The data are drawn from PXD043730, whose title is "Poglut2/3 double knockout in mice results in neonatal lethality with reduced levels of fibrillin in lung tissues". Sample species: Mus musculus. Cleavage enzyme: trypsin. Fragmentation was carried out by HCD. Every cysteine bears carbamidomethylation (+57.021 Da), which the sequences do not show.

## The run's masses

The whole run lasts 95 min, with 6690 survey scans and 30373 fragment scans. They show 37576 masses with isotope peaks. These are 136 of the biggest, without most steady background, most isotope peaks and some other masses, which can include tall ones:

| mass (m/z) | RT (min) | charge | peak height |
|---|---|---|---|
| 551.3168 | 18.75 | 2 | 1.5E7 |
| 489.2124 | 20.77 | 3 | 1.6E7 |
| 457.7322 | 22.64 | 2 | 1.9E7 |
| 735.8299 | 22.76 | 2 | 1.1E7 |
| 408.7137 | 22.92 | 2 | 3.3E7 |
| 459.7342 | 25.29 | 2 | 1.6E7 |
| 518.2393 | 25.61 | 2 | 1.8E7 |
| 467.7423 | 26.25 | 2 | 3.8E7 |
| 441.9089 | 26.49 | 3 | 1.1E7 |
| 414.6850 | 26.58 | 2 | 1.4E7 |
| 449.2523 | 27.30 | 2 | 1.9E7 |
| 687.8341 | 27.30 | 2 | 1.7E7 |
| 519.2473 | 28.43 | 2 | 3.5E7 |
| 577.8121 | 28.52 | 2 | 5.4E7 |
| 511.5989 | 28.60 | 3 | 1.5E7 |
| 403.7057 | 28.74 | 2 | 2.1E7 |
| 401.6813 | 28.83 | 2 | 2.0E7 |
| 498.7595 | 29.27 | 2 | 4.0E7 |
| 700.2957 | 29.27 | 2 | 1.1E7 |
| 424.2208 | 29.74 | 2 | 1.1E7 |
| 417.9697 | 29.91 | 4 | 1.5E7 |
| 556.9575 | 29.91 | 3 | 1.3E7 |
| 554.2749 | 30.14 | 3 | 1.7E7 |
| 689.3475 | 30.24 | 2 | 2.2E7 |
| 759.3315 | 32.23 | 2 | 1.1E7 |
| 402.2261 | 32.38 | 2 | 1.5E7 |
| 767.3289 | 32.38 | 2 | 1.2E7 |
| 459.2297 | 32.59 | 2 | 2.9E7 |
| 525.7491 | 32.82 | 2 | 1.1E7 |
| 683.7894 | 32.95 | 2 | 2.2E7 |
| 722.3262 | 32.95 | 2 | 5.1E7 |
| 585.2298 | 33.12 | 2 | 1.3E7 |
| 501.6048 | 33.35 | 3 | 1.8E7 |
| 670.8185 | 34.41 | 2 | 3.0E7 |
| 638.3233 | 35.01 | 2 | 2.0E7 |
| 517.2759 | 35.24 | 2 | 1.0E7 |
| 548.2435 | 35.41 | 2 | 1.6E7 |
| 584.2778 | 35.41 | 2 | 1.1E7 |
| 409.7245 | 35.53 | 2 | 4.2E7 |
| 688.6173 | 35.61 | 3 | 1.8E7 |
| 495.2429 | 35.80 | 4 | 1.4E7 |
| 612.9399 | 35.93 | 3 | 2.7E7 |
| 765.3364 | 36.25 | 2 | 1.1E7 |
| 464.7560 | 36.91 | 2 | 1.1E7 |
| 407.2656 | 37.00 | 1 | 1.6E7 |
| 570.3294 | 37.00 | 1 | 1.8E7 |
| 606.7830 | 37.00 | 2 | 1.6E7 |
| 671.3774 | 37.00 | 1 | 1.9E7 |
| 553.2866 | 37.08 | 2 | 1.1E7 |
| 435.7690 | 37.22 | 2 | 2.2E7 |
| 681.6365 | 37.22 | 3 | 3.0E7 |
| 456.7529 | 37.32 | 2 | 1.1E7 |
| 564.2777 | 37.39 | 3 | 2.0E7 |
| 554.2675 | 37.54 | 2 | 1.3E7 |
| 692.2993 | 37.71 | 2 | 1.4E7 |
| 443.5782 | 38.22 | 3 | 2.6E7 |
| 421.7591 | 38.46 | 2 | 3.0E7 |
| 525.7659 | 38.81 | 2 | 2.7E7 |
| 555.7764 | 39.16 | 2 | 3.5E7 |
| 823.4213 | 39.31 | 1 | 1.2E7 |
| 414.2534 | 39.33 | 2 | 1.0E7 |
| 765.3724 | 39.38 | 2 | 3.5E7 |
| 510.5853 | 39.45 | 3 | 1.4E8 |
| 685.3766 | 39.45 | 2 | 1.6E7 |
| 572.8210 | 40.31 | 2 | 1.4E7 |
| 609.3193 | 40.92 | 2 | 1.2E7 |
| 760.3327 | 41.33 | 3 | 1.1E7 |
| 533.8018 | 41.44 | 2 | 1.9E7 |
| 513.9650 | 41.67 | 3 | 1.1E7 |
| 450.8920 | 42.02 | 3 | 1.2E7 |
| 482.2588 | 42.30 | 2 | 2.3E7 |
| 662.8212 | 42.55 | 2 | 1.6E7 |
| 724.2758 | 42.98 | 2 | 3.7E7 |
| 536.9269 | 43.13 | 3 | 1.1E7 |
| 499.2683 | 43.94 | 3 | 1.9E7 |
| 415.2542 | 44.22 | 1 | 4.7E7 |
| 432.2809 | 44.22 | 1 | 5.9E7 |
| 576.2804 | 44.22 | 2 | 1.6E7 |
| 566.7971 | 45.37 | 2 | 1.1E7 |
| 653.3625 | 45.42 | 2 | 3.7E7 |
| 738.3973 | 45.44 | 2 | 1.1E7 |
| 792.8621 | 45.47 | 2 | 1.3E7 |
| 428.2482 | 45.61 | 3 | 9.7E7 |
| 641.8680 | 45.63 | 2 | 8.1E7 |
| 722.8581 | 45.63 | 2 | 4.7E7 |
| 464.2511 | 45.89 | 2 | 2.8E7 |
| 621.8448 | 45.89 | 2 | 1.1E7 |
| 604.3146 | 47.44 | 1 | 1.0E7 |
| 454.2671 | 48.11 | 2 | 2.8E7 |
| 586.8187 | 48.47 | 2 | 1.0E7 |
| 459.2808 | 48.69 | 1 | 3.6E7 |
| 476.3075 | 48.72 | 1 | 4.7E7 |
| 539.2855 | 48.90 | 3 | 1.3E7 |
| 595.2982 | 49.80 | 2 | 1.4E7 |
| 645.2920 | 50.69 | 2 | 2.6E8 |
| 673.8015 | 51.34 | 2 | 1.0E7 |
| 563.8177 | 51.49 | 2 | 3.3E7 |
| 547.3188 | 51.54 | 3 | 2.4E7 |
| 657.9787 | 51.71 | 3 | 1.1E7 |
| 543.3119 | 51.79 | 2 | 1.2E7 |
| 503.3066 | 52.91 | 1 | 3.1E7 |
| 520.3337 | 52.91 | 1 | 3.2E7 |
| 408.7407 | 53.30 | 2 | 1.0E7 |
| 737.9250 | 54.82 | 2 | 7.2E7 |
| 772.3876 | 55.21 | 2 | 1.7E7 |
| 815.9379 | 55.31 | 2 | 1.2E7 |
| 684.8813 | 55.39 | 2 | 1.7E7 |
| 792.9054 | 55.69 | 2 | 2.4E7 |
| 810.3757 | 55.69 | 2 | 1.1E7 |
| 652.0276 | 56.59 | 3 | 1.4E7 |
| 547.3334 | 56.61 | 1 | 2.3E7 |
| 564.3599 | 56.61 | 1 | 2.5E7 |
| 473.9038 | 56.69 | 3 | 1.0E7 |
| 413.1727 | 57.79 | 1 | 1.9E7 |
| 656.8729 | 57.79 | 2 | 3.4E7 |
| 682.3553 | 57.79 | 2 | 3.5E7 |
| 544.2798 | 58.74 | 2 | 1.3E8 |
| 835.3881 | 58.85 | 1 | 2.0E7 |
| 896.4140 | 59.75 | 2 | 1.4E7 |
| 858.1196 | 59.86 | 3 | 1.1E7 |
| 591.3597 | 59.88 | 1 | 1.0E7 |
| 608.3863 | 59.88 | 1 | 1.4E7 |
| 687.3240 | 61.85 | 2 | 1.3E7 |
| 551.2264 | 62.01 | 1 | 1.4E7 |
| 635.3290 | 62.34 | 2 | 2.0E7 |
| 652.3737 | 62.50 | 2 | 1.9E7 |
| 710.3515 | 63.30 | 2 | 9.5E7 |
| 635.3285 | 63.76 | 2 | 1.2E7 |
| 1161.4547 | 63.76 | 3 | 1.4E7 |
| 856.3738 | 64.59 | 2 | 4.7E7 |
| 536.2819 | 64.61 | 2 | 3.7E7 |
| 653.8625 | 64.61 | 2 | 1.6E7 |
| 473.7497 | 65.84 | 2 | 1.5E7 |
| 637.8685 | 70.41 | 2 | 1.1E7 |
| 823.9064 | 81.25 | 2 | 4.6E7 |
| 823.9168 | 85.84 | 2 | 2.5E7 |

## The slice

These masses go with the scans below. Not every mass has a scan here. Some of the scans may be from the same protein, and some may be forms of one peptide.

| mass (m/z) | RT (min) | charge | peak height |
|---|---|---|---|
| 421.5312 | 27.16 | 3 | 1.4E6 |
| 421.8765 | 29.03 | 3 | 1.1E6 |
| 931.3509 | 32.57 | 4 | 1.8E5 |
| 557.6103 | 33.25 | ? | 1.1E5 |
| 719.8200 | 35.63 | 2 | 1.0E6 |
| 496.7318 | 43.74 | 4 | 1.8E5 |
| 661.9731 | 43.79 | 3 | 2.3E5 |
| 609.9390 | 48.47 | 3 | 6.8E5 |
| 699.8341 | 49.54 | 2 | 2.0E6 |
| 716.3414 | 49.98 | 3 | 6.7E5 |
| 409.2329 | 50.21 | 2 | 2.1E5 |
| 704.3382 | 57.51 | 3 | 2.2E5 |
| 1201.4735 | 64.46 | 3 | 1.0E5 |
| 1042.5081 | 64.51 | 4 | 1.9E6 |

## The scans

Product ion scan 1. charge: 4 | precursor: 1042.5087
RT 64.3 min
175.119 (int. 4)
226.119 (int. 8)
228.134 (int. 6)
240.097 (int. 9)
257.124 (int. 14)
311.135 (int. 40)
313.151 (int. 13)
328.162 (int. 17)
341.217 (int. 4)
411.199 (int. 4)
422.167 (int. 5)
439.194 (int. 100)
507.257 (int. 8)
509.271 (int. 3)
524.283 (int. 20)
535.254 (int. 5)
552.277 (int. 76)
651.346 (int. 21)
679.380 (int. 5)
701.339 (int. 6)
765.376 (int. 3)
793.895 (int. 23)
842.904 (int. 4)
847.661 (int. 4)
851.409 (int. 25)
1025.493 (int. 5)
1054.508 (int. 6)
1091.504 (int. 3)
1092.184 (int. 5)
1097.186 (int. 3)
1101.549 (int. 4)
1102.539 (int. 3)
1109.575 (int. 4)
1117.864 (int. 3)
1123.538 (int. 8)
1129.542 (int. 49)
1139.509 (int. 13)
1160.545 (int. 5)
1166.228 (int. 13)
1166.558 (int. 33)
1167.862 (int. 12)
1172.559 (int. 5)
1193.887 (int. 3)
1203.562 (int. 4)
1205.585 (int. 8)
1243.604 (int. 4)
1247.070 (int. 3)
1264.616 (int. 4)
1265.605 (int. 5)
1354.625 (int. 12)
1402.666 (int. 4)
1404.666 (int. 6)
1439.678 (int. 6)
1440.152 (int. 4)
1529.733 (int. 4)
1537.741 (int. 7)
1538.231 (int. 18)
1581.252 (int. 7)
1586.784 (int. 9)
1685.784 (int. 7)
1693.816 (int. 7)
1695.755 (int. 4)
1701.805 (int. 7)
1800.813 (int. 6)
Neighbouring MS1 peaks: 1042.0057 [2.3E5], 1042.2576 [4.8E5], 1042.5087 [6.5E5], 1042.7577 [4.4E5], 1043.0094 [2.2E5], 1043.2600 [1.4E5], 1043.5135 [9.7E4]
Fragment assignments: nothing assigned
First choice: unknown

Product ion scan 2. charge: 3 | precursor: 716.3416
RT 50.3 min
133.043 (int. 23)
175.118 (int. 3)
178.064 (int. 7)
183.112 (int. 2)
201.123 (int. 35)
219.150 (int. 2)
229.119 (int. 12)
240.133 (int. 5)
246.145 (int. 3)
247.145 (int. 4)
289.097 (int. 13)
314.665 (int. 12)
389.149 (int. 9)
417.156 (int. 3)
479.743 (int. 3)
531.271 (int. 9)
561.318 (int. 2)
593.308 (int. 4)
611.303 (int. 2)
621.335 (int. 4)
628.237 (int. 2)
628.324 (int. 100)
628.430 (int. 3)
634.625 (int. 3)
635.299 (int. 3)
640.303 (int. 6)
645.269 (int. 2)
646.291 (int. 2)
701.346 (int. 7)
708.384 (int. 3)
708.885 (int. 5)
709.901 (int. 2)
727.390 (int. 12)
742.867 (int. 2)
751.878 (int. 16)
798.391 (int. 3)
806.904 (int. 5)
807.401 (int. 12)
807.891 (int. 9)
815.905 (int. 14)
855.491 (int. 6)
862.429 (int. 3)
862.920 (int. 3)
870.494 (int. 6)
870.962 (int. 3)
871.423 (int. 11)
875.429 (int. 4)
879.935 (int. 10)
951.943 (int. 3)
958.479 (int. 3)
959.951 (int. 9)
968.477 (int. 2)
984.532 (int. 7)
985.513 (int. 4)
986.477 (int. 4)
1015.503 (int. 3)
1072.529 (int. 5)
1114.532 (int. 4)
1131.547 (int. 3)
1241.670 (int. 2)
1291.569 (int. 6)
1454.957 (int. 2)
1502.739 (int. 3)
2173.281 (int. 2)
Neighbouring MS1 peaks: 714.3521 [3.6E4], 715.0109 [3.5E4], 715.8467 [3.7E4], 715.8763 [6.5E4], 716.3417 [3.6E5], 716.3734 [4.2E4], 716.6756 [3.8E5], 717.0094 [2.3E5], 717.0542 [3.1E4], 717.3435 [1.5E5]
Fragment assignments: 175.118 = y1+ +R, 531.271 = y4+ +PVC, 628.324 = y5+ +P, 314.665 = y5++, 727.390 = y6+ +V, 855.491 = y7+ +K, 984.532 = y8+ +E, 1241.670 = y11+ +GSI, 621.335 = y11++, 701.346 = y12++ +C, 1502.739 = y13+ +T, 751.878 = y13++, 815.905 = y14++ +Q, 879.935 = y15++ +Q, 959.951 = y16++ +C, 640.303 = y16+++, 229.119 = b2+ +DL, 389.149 = b3+ +C, 645.269 = b5+ +QQ, 611.303 = y5-NH3+, 742.867 = y13-H2O++, 806.904 = y14-H2O++, 807.401 = y14-NH3++, 871.423 = y15-NH3++, 628.237 = b5-NH3+, 201.123 = a2+, 289.097 = internal CQ, 417.156 = internal CQQ, 133.043 = imm(C(cam))
First choice: DLCQQTCGSIEKVPPVCR
How sure: 0.99
Source protein: Tissue factor pathway inhibitor 2 (Tfpi2, O35536)

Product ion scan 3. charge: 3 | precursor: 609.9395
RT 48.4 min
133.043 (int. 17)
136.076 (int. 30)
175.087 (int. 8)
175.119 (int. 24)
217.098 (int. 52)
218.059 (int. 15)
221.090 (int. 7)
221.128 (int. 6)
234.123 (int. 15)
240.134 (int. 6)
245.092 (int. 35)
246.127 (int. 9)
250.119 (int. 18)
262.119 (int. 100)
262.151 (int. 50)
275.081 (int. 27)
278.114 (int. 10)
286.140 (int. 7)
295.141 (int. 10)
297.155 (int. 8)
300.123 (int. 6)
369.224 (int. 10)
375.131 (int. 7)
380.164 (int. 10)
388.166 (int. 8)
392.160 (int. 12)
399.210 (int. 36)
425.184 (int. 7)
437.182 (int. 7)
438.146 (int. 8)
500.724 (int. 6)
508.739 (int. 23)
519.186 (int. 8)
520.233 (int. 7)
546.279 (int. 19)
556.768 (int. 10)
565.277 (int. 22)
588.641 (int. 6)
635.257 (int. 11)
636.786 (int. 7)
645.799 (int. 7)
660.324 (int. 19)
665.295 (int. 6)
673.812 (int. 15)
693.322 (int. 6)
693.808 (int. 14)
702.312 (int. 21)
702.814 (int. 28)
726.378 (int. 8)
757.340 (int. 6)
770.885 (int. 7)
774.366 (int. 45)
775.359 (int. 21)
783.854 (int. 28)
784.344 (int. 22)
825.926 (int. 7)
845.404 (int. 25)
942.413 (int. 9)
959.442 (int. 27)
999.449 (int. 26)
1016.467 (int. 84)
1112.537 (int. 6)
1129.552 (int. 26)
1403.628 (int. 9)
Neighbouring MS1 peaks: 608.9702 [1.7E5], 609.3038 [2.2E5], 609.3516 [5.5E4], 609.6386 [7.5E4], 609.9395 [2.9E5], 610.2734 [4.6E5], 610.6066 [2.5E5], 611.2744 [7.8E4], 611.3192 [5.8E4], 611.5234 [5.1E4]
Fragment assignments: 175.119 = y1+ +R, 262.151 = y2+ +S, 399.210 = y3+ +H, 546.279 = y4+ +F, 660.324 = y5+ +N, 774.366 = y6+ +N, 845.404 = y7+ +A, 959.442 = y8+ +N, 1016.467 = y9+ +G, 508.739 = y9++, 1129.552 = y10+ +L, 565.277 = y10++, 673.812 = y12++ +GC, 1403.628 = y13+ +G, 702.312 = y13++, 783.854 = y14++ +Y, 262.119 = b2+ +FN, 425.184 = b3+ +Y, 757.340 = y6-NH3+, 942.413 = y8-NH3+, 999.449 = y9-NH3+, 1112.537 = y10-NH3+, 556.768 = y10-NH3++, 636.786 = y11-NH3++, 665.295 = y12-NH3++, 693.808 = y13-NH3++, 245.092 = b2-NH3+, 234.123 = a2+, 218.059 = internal GC, 221.090 = internal YG, 250.119 = internal NY-CO, 275.081 = internal GGC, 278.114 = internal NY, 388.166 = internal GGCL, 392.160 = internal NYGG, 438.146 = internal YGGC, 133.043 = imm(C(cam)), 136.076 = imm(Y), 702.814 = y13++ M+1
First choice: FNYGGCLGNANNFHSR
How sure: 0.99
Source protein: Tissue factor pathway inhibitor 2 (Tfpi2, O35536)

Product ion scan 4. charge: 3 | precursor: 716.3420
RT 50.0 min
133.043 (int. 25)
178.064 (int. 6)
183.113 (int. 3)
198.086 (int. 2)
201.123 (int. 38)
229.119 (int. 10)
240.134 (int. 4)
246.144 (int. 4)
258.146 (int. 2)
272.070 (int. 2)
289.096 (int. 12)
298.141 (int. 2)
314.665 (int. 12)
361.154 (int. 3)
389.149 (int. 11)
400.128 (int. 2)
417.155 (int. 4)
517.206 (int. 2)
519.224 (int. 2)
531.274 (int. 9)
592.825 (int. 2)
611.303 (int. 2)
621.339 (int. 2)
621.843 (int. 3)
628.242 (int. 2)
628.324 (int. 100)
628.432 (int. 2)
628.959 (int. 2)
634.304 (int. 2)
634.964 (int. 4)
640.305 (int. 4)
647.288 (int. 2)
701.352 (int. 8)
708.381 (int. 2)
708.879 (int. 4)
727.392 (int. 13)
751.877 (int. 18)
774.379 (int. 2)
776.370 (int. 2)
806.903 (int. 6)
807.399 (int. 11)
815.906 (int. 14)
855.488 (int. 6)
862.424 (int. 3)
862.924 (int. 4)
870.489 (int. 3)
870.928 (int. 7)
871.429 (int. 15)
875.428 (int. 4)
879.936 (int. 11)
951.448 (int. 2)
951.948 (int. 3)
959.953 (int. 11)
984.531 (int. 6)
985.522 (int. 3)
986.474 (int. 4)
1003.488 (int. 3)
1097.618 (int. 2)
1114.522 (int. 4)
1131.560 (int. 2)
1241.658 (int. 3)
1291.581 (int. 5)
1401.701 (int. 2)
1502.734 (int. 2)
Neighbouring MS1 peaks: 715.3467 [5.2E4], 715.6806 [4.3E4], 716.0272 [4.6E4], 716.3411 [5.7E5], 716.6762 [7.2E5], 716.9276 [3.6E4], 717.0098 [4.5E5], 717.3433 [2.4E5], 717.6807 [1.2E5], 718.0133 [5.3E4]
Same precursor as scan 2 and at about the same time. Recurring here: scan 2's y11++, y12++, y13+, y13++, y14++, y15++, y16++ and y16+++.
Fragment assignments: 531.274 = y4+, 628.324 = y5+ +P, 314.665 = y5++, 727.392 = y6+ +V, 855.488 = y7+ +K, 984.531 = y8+ +E, 1097.618 = y9+ +I, 592.825 = y10++ +S, 1241.658 = y11+ +G, 621.339 = y11++, 1401.701 = y12+ +C, 701.352 = y12++, 1502.734 = y13+ +T, 751.877 = y13++, 815.906 = y14++ +Q, 879.936 = y15++ +Q, 959.953 = y16++ +C, 640.305 = y16+++, 229.119 = b2+ +DL, 389.149 = b3+ +C, 517.206 = b4+ +Q, 611.303 = y5-NH3+, 806.903 = y14-H2O++, 807.399 = y14-NH3++, 870.928 = y15-H2O++, 871.429 = y15-NH3++, 628.242 = b5-NH3+, 201.123 = a2+, 361.154 = a3+, 240.134 = internal EK-H2O, 258.146 = internal EK, 289.096 = internal CQ, 417.155 = internal CQQ, 133.043 = imm(C(cam)), 621.843 = y11++ M+1
First choice: DLCQQTCGSIEKVPPVCR
How sure: 0.99
Source protein: Tissue factor pathway inhibitor 2 (Tfpi2, O35536)

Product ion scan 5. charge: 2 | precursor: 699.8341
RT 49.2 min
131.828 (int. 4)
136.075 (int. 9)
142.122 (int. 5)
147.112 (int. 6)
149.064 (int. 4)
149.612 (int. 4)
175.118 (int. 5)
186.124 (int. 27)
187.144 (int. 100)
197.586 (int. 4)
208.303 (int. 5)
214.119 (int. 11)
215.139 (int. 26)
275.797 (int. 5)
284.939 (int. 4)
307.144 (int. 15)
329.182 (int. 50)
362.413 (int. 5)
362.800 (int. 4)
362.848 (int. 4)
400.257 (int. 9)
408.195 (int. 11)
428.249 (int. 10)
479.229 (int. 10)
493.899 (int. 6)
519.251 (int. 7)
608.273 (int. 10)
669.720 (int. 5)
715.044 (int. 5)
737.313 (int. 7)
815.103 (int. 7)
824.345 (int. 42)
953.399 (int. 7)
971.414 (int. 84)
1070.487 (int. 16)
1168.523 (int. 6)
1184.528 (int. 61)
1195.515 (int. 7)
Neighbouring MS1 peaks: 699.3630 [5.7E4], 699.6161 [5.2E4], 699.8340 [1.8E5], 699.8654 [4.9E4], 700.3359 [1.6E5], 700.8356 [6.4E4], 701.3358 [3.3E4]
Fragment assignments: 147.112 = y1+ +K, 307.144 = y2+ +C, 408.195 = y3+ +T, 479.229 = y4+ +A, 608.273 = y5+ +E, 737.313 = y6+ +E, 824.345 = y7+ +S, 971.414 = y8+ +F, 1070.487 = y9+ +V, 1184.528 = y10+ +N, 215.139 = b2+ +TI, 329.182 = b3+ +N, 428.249 = b4+ +V, 953.399 = y8-H2O+, 187.144 = a2+, 400.257 = a4+, 186.124 = internal NV-CO, 214.119 = internal NV
First choice: TINVFSEEATCK
How sure: 0.99
Source protein: Tissue factor pathway inhibitor 2 (Tfpi2, O35536)

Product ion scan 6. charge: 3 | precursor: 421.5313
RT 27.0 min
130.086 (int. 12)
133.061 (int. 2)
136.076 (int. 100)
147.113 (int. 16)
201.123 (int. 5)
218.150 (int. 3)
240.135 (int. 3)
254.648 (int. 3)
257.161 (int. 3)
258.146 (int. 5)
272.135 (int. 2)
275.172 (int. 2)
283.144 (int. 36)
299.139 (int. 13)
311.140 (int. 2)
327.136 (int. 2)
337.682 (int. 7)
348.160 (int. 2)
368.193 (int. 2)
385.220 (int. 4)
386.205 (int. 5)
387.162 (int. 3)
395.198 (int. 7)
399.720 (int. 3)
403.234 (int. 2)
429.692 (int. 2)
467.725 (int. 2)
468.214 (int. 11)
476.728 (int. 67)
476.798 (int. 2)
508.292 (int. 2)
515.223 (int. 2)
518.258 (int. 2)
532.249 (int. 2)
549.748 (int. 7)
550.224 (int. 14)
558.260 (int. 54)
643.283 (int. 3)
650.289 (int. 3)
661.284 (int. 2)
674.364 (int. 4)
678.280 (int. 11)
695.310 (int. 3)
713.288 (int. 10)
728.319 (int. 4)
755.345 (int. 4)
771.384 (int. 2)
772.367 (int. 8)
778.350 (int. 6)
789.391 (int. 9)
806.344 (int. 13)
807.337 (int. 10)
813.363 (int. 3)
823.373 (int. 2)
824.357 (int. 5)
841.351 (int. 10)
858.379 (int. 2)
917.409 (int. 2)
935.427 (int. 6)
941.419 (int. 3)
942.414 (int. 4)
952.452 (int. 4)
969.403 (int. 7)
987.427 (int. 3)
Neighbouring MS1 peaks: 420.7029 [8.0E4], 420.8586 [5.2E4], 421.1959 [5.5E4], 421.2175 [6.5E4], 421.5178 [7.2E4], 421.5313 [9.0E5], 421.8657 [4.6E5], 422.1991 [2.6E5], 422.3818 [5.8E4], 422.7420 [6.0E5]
Fragment assignments: 147.113 = y1+ +K, 275.172 = y2+ +Q, 403.234 = y3+ +Q, 518.258 = y4+ +D, 674.364 = y5+ +R, 337.682 = y5++, 789.391 = y6+ +D, 395.198 = y6++, 952.452 = y7+ +Y, 476.728 = y7++, 558.260 = y8++ +Y, 311.140 = b2+ +FY, 130.086 = y1-NH3+, 257.161 = y2-H2O+, 258.146 = y2-NH3+, 385.220 = y3-H2O+, 386.205 = y3-NH3+, 771.384 = y6-H2O+, 772.367 = y6-NH3+, 935.427 = y7-NH3+, 467.725 = y7-H2O++, 468.214 = y7-NH3++, 549.748 = y8-NH3++, 550.224 = b8-NH3++, 283.144 = a2+, 272.135 = internal DR, 299.139 = internal YY-CO, 327.136 = internal YY, 387.162 = internal DRD, 515.223 = internal DRDQ, 136.076 = imm(Y)
First choice: FYYDRDQQK
How sure: 0.99
Source protein: Tissue factor pathway inhibitor 2 (Tfpi2, O35536)

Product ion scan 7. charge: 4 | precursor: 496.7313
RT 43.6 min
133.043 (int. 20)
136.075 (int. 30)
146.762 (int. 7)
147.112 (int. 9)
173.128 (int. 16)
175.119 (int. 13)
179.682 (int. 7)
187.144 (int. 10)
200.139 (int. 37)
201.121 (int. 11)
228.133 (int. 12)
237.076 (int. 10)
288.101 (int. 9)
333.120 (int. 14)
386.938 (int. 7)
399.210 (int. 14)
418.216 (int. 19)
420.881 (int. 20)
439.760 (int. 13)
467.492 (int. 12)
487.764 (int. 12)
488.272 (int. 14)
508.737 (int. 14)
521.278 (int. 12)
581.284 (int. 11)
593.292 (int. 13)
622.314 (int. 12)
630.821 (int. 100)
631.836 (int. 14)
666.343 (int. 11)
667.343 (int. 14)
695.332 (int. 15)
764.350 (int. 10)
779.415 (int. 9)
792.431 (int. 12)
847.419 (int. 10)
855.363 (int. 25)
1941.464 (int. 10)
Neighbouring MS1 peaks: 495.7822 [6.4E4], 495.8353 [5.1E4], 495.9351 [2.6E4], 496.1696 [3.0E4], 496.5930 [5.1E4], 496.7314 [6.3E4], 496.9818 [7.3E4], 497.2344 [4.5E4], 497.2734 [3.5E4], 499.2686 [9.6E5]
Compared with scan 3, this peptide measures about 156.10 Da heavier. The peaks in common include that scan's y1+, y3+ and y9++. Shifted by that mass: scan 3's b2+ to 418.216 (b3+ here), b3+ to 581.284 (b4+ here).
Fragment assignments: 175.119 = y1+ +R, 399.210 = y3+ +HS, 508.737 = y9++, 418.216 = b3+ +RFN, 581.284 = b4+ +Y, 695.332 = b6+ +GG, 855.363 = b7+ +C, 133.043 = imm(C(cam)), 136.075 = imm(Y)
First choice: RFNYGGCLGNANNFHSR
How sure: 0.90
Source protein: Tissue factor pathway inhibitor 2 (Tfpi2, O35536)

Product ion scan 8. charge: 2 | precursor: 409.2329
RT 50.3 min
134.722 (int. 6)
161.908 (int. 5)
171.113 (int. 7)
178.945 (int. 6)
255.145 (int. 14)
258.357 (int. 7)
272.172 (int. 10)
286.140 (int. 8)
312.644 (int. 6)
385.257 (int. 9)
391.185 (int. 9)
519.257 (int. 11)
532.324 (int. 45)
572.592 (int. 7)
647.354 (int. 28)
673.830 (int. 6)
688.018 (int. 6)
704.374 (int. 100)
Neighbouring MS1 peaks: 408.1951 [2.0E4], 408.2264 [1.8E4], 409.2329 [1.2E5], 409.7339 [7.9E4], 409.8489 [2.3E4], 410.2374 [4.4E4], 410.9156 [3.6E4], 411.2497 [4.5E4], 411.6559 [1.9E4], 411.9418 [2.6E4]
Fragment assignments: 272.172 = y2+ +PR, 385.257 = y3+ +L, 532.324 = y4+ +F, 647.354 = y5+ +D, 704.374 = y6+ +G, 171.113 = b2+ +IG, 286.140 = b3+ +D, 255.145 = y2-NH3+
First choice: IGDFLPR
How sure: 0.99
Source protein: Tissue factor pathway inhibitor 2 (Tfpi2, O35536)

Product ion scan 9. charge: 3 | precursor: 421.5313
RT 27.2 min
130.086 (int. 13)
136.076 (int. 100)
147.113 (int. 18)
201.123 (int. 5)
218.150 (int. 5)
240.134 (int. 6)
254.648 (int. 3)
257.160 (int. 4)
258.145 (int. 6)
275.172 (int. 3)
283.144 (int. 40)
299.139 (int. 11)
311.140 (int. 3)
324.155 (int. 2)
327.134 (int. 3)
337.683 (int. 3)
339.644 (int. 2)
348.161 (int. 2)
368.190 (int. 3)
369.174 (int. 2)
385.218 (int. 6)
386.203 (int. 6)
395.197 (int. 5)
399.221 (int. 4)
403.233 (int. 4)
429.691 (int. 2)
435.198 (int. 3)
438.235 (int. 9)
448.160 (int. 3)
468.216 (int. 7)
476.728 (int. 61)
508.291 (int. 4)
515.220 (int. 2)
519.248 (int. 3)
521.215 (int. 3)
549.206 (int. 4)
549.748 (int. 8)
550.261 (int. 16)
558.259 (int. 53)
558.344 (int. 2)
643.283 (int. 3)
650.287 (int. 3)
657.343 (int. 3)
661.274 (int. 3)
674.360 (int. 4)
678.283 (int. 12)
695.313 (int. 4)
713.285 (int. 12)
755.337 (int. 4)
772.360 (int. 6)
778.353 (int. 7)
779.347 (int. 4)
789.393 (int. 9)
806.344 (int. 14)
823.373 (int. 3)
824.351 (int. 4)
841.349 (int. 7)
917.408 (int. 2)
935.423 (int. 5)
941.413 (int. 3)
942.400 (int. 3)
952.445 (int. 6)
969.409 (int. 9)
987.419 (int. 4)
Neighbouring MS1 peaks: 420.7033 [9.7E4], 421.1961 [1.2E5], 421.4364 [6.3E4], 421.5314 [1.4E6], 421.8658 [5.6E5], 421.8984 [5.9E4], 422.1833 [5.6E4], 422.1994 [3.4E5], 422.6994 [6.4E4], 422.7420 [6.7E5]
The same precursor as scan 6 and at about the same time. The peaks in common include that scan's y3+, y5+, y5++, y6+, y6++, y7+, y7++ and y8++.
Fragment assignments: 147.113 = y1+ +K, 275.172 = y2+ +Q, 403.233 = y3+ +Q, 674.360 = y5+ +RD, 337.683 = y5++, 789.393 = y6+ +D, 395.197 = y6++, 952.445 = y7+ +Y, 476.728 = y7++, 558.259 = y8++ +Y, 311.140 = b2+ +FY, 130.086 = y1-NH3+, 257.160 = y2-H2O+, 258.145 = y2-NH3+, 385.218 = y3-H2O+, 386.203 = y3-NH3+, 657.343 = y5-NH3+, 772.360 = y6-NH3+, 935.423 = y7-NH3+, 468.216 = y7-NH3++, 549.748 = y8-NH3++, 283.144 = a2+, 299.139 = internal YY-CO, 327.134 = internal YY, 435.198 = internal YDR, 515.220 = internal DRDQ, 136.076 = imm(Y)
First choice: FYYDRDQQK
How sure: 0.99
Source protein: Tissue factor pathway inhibitor 2 (Tfpi2, O35536)

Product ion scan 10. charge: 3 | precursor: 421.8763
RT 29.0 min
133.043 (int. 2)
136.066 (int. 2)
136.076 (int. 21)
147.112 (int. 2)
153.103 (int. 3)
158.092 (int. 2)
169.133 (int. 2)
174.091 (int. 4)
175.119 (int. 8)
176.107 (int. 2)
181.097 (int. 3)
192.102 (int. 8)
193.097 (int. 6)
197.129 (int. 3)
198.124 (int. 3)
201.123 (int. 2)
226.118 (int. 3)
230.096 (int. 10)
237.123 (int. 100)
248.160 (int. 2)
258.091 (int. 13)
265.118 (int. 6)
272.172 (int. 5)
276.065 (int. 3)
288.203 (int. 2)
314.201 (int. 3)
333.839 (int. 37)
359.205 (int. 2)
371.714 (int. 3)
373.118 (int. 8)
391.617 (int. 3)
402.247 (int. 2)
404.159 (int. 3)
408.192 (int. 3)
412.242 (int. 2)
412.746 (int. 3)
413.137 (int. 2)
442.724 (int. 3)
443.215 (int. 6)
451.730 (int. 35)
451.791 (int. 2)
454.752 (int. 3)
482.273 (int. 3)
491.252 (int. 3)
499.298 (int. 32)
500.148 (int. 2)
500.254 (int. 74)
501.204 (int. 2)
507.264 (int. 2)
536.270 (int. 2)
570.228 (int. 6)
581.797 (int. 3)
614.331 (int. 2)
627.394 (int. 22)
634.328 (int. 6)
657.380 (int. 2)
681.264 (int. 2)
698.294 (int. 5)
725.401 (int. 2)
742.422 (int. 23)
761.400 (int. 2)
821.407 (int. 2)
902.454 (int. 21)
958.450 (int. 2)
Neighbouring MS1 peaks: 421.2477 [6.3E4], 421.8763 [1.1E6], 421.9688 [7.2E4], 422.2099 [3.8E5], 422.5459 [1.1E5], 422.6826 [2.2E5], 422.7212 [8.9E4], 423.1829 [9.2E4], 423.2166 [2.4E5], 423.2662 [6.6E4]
Fragment assignments: 175.119 = y1+ +R, 288.203 = y2+ +I, 402.247 = y3+ +N, 499.298 = y4+ +P, 627.394 = y5+ +K, 314.201 = y5++, 742.422 = y6+ +D, 371.714 = y6++, 902.454 = y7+ +C, 451.730 = y7++, 500.254 = y8++ +P, 333.839 = y8+++, 265.118 = b2+ +TY, 158.092 = y1-NH3+, 482.273 = y4-NH3+, 725.401 = y6-NH3+, 442.724 = y7-H2O++, 443.215 = y7-NH3++, 491.252 = y8-H2O++, 237.123 = a2+, 230.096 = internal PC-CO, 258.091 = internal PC, 276.065 = internal CD, 373.118 = internal PCD, 404.159 = internal CDK, 133.043 = imm(C(cam)), 136.076 = imm(Y)
First choice: TYPCDKPNIR
How sure: 0.99
Source protein: Tissue factor pathway inhibitor 2 (Tfpi2, O35536)

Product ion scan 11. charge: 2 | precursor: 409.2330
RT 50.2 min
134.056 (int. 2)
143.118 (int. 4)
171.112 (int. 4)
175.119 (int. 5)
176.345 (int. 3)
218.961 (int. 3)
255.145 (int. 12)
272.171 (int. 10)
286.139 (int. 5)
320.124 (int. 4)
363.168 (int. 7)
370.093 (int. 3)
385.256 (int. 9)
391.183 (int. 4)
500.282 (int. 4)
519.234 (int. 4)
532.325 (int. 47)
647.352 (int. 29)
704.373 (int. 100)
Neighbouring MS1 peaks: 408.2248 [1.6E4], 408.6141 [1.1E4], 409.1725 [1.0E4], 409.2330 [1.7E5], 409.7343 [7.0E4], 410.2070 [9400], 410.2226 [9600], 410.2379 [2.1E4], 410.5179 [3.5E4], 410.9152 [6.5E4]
The same precursor as scan 8 and at about the same time. Shared peaks include that scan's b2+, b3+, y2+, y3+, y4+, y5+ and y6+.
Fragment assignments: 175.119 = y1+ +R, 272.171 = y2+ +P, 385.256 = y3+ +L, 532.325 = y4+ +F, 647.352 = y5+ +D, 704.373 = y6+ +G, 171.112 = b2+ +IG, 286.139 = b3+ +D, 255.145 = y2-NH3+, 143.118 = a2+, 320.124 = internal GDF
First choice: IGDFLPR
How sure: 0.99
Source protein: Tissue factor pathway inhibitor 2 (Tfpi2, O35536)

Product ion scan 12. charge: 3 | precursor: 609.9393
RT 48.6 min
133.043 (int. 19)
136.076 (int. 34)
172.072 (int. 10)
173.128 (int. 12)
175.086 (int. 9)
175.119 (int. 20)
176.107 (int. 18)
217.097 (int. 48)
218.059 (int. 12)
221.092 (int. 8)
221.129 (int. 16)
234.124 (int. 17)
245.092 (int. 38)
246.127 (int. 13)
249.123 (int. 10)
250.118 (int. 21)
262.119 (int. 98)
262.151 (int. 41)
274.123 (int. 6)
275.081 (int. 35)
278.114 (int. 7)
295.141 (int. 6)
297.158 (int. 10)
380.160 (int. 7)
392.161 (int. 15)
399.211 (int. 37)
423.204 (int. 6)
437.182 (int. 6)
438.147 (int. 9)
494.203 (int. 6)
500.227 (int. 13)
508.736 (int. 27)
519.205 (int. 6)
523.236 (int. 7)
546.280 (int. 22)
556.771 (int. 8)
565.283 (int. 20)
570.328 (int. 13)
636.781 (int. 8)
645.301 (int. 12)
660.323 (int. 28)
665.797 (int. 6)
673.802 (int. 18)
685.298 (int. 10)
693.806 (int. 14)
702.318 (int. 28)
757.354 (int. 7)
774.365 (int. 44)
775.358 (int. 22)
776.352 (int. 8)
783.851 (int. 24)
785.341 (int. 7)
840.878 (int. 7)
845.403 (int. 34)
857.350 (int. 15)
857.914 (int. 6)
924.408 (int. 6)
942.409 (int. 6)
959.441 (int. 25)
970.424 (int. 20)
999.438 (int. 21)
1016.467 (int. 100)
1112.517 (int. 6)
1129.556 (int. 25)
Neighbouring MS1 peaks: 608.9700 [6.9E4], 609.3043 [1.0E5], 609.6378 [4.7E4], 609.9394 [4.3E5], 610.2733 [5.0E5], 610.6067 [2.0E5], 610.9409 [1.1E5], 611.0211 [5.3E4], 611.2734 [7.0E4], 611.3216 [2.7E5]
Same precursor as scan 3 and at about the same time. The peaks in common include that scan's y8+, y9+, y9++, y10+, y10++, y12++, y13++ and y14++.
Fragment assignments: 175.119 = y1+ +R, 262.151 = y2+ +S, 399.211 = y3+ +H, 546.280 = y4+ +F, 660.323 = y5+ +N, 774.365 = y6+ +N, 845.403 = y7+ +A, 423.204 = y7++, 959.441 = y8+ +N, 1016.467 = y9+ +G, 508.736 = y9++, 1129.556 = y10+ +L, 565.283 = y10++, 645.301 = y11++ +C, 673.802 = y12++ +G, 702.318 = y13++ +G, 783.851 = y14++ +Y, 840.878 = y15++ +N, 262.119 = b2+ +FN, 942.409 = y8-NH3+, 999.438 = y9-NH3+, 500.227 = y9-NH3++, 1112.517 = y10-NH3+, 556.771 = y10-NH3++, 636.781 = y11-NH3++, 693.806 = y13-NH3++, 245.092 = b2-NH3+, 234.124 = a2+, 172.072 = internal GN, 218.059 = internal GC, 221.092 = internal YG, 246.127 = internal CL-CO, 250.118 = internal NY-CO, 274.123 = internal CL, 275.081 = internal GGC, 278.114 = internal NY, 392.161 = internal NYGG, 438.147 = internal YGGC, 133.043 = imm(C(cam)), 136.076 = imm(Y)
First choice: FNYGGCLGNANNFHSR
How sure: 0.99
Source protein: Tissue factor pathway inhibitor 2 (Tfpi2, O35536)

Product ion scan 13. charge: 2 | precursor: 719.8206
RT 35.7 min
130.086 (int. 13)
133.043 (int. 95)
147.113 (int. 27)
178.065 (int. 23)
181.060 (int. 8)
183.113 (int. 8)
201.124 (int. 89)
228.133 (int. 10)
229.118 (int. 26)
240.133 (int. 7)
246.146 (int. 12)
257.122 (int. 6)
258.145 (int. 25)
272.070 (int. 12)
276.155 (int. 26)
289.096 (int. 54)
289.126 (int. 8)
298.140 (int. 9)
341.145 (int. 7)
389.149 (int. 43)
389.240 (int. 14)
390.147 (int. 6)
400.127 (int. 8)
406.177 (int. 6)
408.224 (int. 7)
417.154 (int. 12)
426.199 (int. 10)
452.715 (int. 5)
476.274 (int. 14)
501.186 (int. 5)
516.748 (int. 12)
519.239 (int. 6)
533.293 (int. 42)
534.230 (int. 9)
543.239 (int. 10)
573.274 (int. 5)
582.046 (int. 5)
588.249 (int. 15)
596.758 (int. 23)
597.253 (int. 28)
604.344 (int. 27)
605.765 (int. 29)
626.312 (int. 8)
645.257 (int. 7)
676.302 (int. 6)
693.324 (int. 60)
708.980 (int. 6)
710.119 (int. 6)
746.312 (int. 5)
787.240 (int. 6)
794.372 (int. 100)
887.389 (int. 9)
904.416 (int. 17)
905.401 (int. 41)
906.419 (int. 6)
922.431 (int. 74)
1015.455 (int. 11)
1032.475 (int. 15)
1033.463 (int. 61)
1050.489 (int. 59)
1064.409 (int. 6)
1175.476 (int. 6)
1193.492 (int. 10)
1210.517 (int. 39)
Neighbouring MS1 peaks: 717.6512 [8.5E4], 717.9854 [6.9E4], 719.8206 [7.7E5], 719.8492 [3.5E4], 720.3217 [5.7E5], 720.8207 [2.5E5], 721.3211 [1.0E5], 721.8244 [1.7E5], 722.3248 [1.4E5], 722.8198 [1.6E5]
Compared with scan 2, this peptide measures about 708.38 Da lighter. Recurring here: that scan's b2+ and b3+. Shifted by that mass, divided by the ion's charge: scan 2's y7+ to 147.113 (y1+ here), y8+ to 276.155 (y2+ here), y11+ to 533.293 (y5+ here), y13+ to 794.372 (y7+ here), y16++ to 605.765 (y10++ here).
Fragment assignments: 147.113 = y1+ +K, 276.155 = y2+ +E, 389.240 = y3+ +I, 476.274 = y4+ +S, 533.293 = y5+ +G, 693.324 = y6+ +C, 794.372 = y7+ +T, 922.431 = y8+ +Q, 1050.489 = y9+ +Q, 1210.517 = y10+ +C, 605.765 = y10++, 229.118 = b2+ +DL, 389.149 = b3+ +C, 746.312 = b6+ +QQT, 130.086 = y1-NH3+, 258.145 = y2-H2O+, 676.302 = y6-NH3+, 904.416 = y8-H2O+, 905.401 = y8-NH3+, 452.715 = y8-H2O++, 1032.475 = y9-H2O+, 1033.463 = y9-NH3+, 516.748 = y9-H2O++, 1193.492 = y10-NH3+, 596.758 = y10-H2O++, 597.253 = y10-NH3++, 201.124 = a2+, 257.122 = internal QQ, 289.096 = internal CQ, 390.147 = internal QTC, 417.154 = internal CQQ, 133.043 = imm(C(cam))
First choice: DLCQQTCGSIEK
How sure: 0.99
Source protein: Tissue factor pathway inhibitor 2 (Tfpi2, O35536)

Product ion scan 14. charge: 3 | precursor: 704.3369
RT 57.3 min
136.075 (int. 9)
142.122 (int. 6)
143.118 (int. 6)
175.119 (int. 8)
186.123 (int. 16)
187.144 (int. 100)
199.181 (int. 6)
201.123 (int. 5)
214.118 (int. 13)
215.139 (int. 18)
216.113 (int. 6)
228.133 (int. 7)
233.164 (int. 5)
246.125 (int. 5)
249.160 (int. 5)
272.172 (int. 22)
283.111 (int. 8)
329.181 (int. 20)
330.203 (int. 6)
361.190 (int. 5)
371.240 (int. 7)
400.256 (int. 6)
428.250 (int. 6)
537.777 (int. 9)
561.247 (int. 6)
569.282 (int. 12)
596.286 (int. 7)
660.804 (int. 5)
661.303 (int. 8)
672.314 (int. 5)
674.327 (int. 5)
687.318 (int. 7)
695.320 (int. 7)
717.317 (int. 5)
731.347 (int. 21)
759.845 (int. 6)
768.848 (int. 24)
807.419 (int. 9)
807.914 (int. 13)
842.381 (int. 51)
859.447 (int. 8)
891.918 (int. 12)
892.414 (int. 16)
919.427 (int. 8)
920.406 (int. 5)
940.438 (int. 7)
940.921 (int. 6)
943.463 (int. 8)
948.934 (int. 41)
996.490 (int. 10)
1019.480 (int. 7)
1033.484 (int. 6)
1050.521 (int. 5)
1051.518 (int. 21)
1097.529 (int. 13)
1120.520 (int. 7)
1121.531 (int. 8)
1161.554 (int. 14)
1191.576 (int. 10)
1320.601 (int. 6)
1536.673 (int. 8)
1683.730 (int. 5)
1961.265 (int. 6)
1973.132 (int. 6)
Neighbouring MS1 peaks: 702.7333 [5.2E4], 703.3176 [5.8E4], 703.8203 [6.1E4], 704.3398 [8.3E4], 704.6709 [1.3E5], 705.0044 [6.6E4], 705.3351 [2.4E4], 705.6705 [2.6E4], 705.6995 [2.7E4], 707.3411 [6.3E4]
Relative to scan 5, this peptide measures about 712.34 Da heavier. Shared peaks include that scan's b2+, b3+ and b4+. Moved by the same mass: that scan's y1+ to 859.447 (y7+ here), y2+ to 1019.480 (y8+ here), y3+ to 1120.520 (y9+ here), y4+ to 1191.576 (y10+ here), y5+ to 1320.601 (y11+ here).
Fragment assignments: 175.119 = y1+ +R, 272.172 = y2+ +P, 561.247 = y4+ +CE, 674.327 = y5+ +L, 731.347 = y6+ +G, 859.447 = y7+ +K, 1019.480 = y8+ +C, 1120.520 = y9+ +T, 1191.576 = y10+ +A, 596.286 = y10++, 1320.601 = y11+ +E, 660.804 = y11++, 1536.673 = y13+ +SE, 768.848 = y13++, 1683.730 = y14+ +F, 842.381 = y14++, 891.918 = y15++ +V, 948.934 = y16++ +N, 215.139 = b2+ +TI, 329.181 = b3+ +N, 428.250 = b4+ +V, 920.406 = b16++, 759.845 = y13-H2O++, 187.144 = a2+, 400.256 = a4+, 186.123 = internal KG, 214.118 = internal NV, 228.133 = internal IN, 361.190 = internal NVF, 661.303 = y11++ M+1, 892.414 = y15++ M+1, 1121.531 = y9+ M+1
First choice: TINVFSEEATCKGLCEPR
How sure: 0.99
Source protein: Tissue factor pathway inhibitor 2 (Tfpi2, O35536)

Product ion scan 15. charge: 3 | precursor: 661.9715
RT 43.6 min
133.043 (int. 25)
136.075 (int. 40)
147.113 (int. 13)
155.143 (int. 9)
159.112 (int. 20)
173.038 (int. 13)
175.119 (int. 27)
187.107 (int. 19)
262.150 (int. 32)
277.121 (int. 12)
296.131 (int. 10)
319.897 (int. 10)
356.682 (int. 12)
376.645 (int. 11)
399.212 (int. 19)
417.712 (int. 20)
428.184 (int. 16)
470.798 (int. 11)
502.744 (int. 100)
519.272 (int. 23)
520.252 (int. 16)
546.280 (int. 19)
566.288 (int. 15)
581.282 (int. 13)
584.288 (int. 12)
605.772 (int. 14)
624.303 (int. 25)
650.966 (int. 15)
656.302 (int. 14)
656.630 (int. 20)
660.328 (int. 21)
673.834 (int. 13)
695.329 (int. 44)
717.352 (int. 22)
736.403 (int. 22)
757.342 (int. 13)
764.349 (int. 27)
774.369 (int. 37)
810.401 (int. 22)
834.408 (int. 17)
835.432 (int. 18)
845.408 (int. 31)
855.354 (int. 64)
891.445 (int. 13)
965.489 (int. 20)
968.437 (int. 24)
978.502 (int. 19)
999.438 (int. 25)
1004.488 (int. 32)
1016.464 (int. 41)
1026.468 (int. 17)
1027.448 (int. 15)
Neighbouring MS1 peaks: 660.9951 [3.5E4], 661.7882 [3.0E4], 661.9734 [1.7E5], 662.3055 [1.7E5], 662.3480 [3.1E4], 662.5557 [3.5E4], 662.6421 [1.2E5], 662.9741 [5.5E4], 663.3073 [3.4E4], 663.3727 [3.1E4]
Same neutral mass as scan 7, at another charge and at about the same time. Shared peaks include scan 7's b4+, b6+, b7+, y1+ and y3+.
Fragment assignments: 175.119 = y1+ +R, 262.150 = y2+ +S, 399.212 = y3+ +H, 546.280 = y4+ +F, 660.328 = y5+ +N, 774.369 = y6+ +N, 845.408 = y7+ +A, 1016.464 = y9+ +GN, 581.282 = b4+, 695.329 = b6+ +GG, 855.354 = b7+ +C, 428.184 = b7++, 968.437 = b8+ +L, 605.772 = b11++ +GNA, 757.342 = y6-NH3+, 999.438 = y9-NH3+, 656.302 = p-NH3+++, 133.043 = imm(C(cam)), 136.075 = imm(Y), 656.630 = p-NH3+++ M+1
First choice: RFNYGGCLGNANNFHSR
How sure: 0.99
Source protein: Tissue factor pathway inhibitor 2 (Tfpi2, O35536)

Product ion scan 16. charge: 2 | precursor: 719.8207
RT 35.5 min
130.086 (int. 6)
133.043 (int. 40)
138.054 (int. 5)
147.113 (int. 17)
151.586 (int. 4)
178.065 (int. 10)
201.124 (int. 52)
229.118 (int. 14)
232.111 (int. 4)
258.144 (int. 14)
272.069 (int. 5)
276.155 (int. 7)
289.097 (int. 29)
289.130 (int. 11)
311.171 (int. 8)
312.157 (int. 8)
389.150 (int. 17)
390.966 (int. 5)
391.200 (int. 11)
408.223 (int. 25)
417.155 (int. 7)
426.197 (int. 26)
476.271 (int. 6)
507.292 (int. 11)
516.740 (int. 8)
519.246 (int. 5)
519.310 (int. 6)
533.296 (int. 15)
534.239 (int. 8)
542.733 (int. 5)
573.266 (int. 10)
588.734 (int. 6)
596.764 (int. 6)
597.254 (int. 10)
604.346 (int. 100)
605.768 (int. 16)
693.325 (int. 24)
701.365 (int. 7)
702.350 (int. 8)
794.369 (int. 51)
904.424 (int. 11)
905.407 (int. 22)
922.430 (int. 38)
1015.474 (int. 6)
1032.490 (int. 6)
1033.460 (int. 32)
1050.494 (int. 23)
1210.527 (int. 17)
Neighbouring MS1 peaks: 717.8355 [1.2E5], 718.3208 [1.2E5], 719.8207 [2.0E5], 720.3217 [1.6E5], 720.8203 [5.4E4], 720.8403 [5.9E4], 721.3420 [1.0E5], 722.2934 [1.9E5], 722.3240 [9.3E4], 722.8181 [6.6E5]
The same precursor as scan 13 and at about the same time. Recurring here: that scan's y4+, y5+, y6+, y7+, y8+, y9+, y10+ and y10++.
Fragment assignments: 147.113 = y1+ +K, 276.155 = y2+ +E, 476.271 = y4+ +SI, 533.296 = y5+ +G, 693.325 = y6+ +C, 794.369 = y7+ +T, 922.430 = y8+ +Q, 1050.494 = y9+ +Q, 1210.527 = y10+ +C, 605.768 = y10++, 229.118 = b2+ +DL, 389.150 = b3+ +C, 130.086 = y1-NH3+, 258.144 = y2-H2O+, 904.424 = y8-H2O+, 905.407 = y8-NH3+, 1032.490 = y9-H2O+, 1033.460 = y9-NH3+, 516.740 = y9-H2O++, 596.764 = y10-H2O++, 597.254 = y10-NH3++, 201.124 = a2+, 289.097 = internal CQ, 417.155 = internal CQQ, 133.043 = imm(C(cam))
First choice: DLCQQTCGSIEK
How sure: 0.99
Source protein: Tissue factor pathway inhibitor 2 (Tfpi2, O35536)

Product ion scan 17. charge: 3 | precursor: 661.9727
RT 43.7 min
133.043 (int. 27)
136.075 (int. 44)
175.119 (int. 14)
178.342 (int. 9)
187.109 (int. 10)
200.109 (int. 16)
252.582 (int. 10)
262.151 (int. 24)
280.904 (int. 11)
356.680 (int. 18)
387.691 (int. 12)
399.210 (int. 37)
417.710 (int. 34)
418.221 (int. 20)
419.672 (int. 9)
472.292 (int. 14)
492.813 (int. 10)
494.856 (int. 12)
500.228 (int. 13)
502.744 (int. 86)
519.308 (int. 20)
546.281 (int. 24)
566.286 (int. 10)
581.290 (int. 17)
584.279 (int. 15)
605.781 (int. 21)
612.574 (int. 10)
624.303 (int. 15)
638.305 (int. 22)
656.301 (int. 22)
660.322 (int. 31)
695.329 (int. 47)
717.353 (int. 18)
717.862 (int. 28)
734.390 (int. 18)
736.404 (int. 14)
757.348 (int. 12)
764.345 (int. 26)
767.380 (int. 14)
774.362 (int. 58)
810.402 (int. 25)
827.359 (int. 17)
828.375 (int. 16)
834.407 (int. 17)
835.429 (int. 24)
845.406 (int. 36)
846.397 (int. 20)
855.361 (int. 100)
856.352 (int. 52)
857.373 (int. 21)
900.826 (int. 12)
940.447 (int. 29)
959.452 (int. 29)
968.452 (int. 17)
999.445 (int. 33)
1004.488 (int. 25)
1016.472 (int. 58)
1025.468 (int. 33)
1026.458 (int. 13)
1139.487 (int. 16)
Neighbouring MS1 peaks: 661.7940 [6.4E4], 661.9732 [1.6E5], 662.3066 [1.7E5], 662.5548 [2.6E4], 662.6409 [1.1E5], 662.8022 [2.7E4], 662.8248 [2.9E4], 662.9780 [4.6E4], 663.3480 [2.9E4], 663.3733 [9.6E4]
The same neutral mass as scan 7, in a different charge state and at about the same time. Shared peaks include that scan's b3+, b4+, b6+, b7+, y1+ and y3+.
Fragment assignments: 175.119 = y1+ +R, 262.151 = y2+ +S, 399.210 = y3+ +H, 200.109 = y3++, 546.281 = y4+ +F, 660.322 = y5+ +N, 774.362 = y6+ +N, 387.691 = y6++, 845.406 = y7+ +A, 959.452 = y8+ +N, 1016.472 = y9+ +G, 418.221 = b3+ +RFN, 581.290 = b4+ +Y, 638.305 = b5+ +G, 695.329 = b6+ +G, 855.361 = b7+ +C, 968.452 = b8+ +L, 1025.468 = b9+ +G, 1139.487 = b10+ +N, 605.781 = b11++ +A, 757.348 = y6-NH3+, 828.375 = y7-NH3+, 999.445 = y9-NH3+, 500.228 = y9-NH3++, 419.672 = b7-NH3++, 940.447 = a8+, 656.301 = p-NH3+++, 133.043 = imm(C(cam)), 136.075 = imm(Y)
First choice: RFNYGGCLGNANNFHSR
How sure: 0.99
Source protein: Tissue factor pathway inhibitor 2 (Tfpi2, O35536)

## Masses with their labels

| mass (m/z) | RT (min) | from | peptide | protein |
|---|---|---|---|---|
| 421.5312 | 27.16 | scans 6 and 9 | FYYDRDQQK | Tfpi2 |
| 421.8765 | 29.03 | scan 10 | TYPCDKPNIR | Tfpi2 |
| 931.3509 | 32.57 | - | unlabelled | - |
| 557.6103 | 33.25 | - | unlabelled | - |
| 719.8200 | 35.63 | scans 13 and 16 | DLCQQTCGSIEK | Tfpi2 |
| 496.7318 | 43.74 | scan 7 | RFNYGGCLGNANNFHSR | Tfpi2 |
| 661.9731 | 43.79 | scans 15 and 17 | RFNYGGCLGNANNFHSR | Tfpi2 |
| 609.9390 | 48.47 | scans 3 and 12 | FNYGGCLGNANNFHSR | Tfpi2 |
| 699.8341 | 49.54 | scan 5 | TINVFSEEATCK | Tfpi2 |
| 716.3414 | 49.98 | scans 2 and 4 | DLCQQTCGSIEKVPPVCR | Tfpi2 |
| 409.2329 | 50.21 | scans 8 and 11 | IGDFLPR | Tfpi2 |
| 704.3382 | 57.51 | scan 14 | TINVFSEEATCKGLCEPR | Tfpi2 |
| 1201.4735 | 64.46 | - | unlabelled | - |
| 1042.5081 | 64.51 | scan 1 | unlabelled | - |

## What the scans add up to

- Scans 2, 3, 4, 5, 6, 7, 8, 9, 10, 11, 12, 13, 14, 15, 16 and 17: 9 peptides of Tissue factor pathway inhibitor 2 (Tfpi2, O35536). These scans cover residues 52-60, 63-97, 102-111, 132-149 and 218-224 of its 230 residues.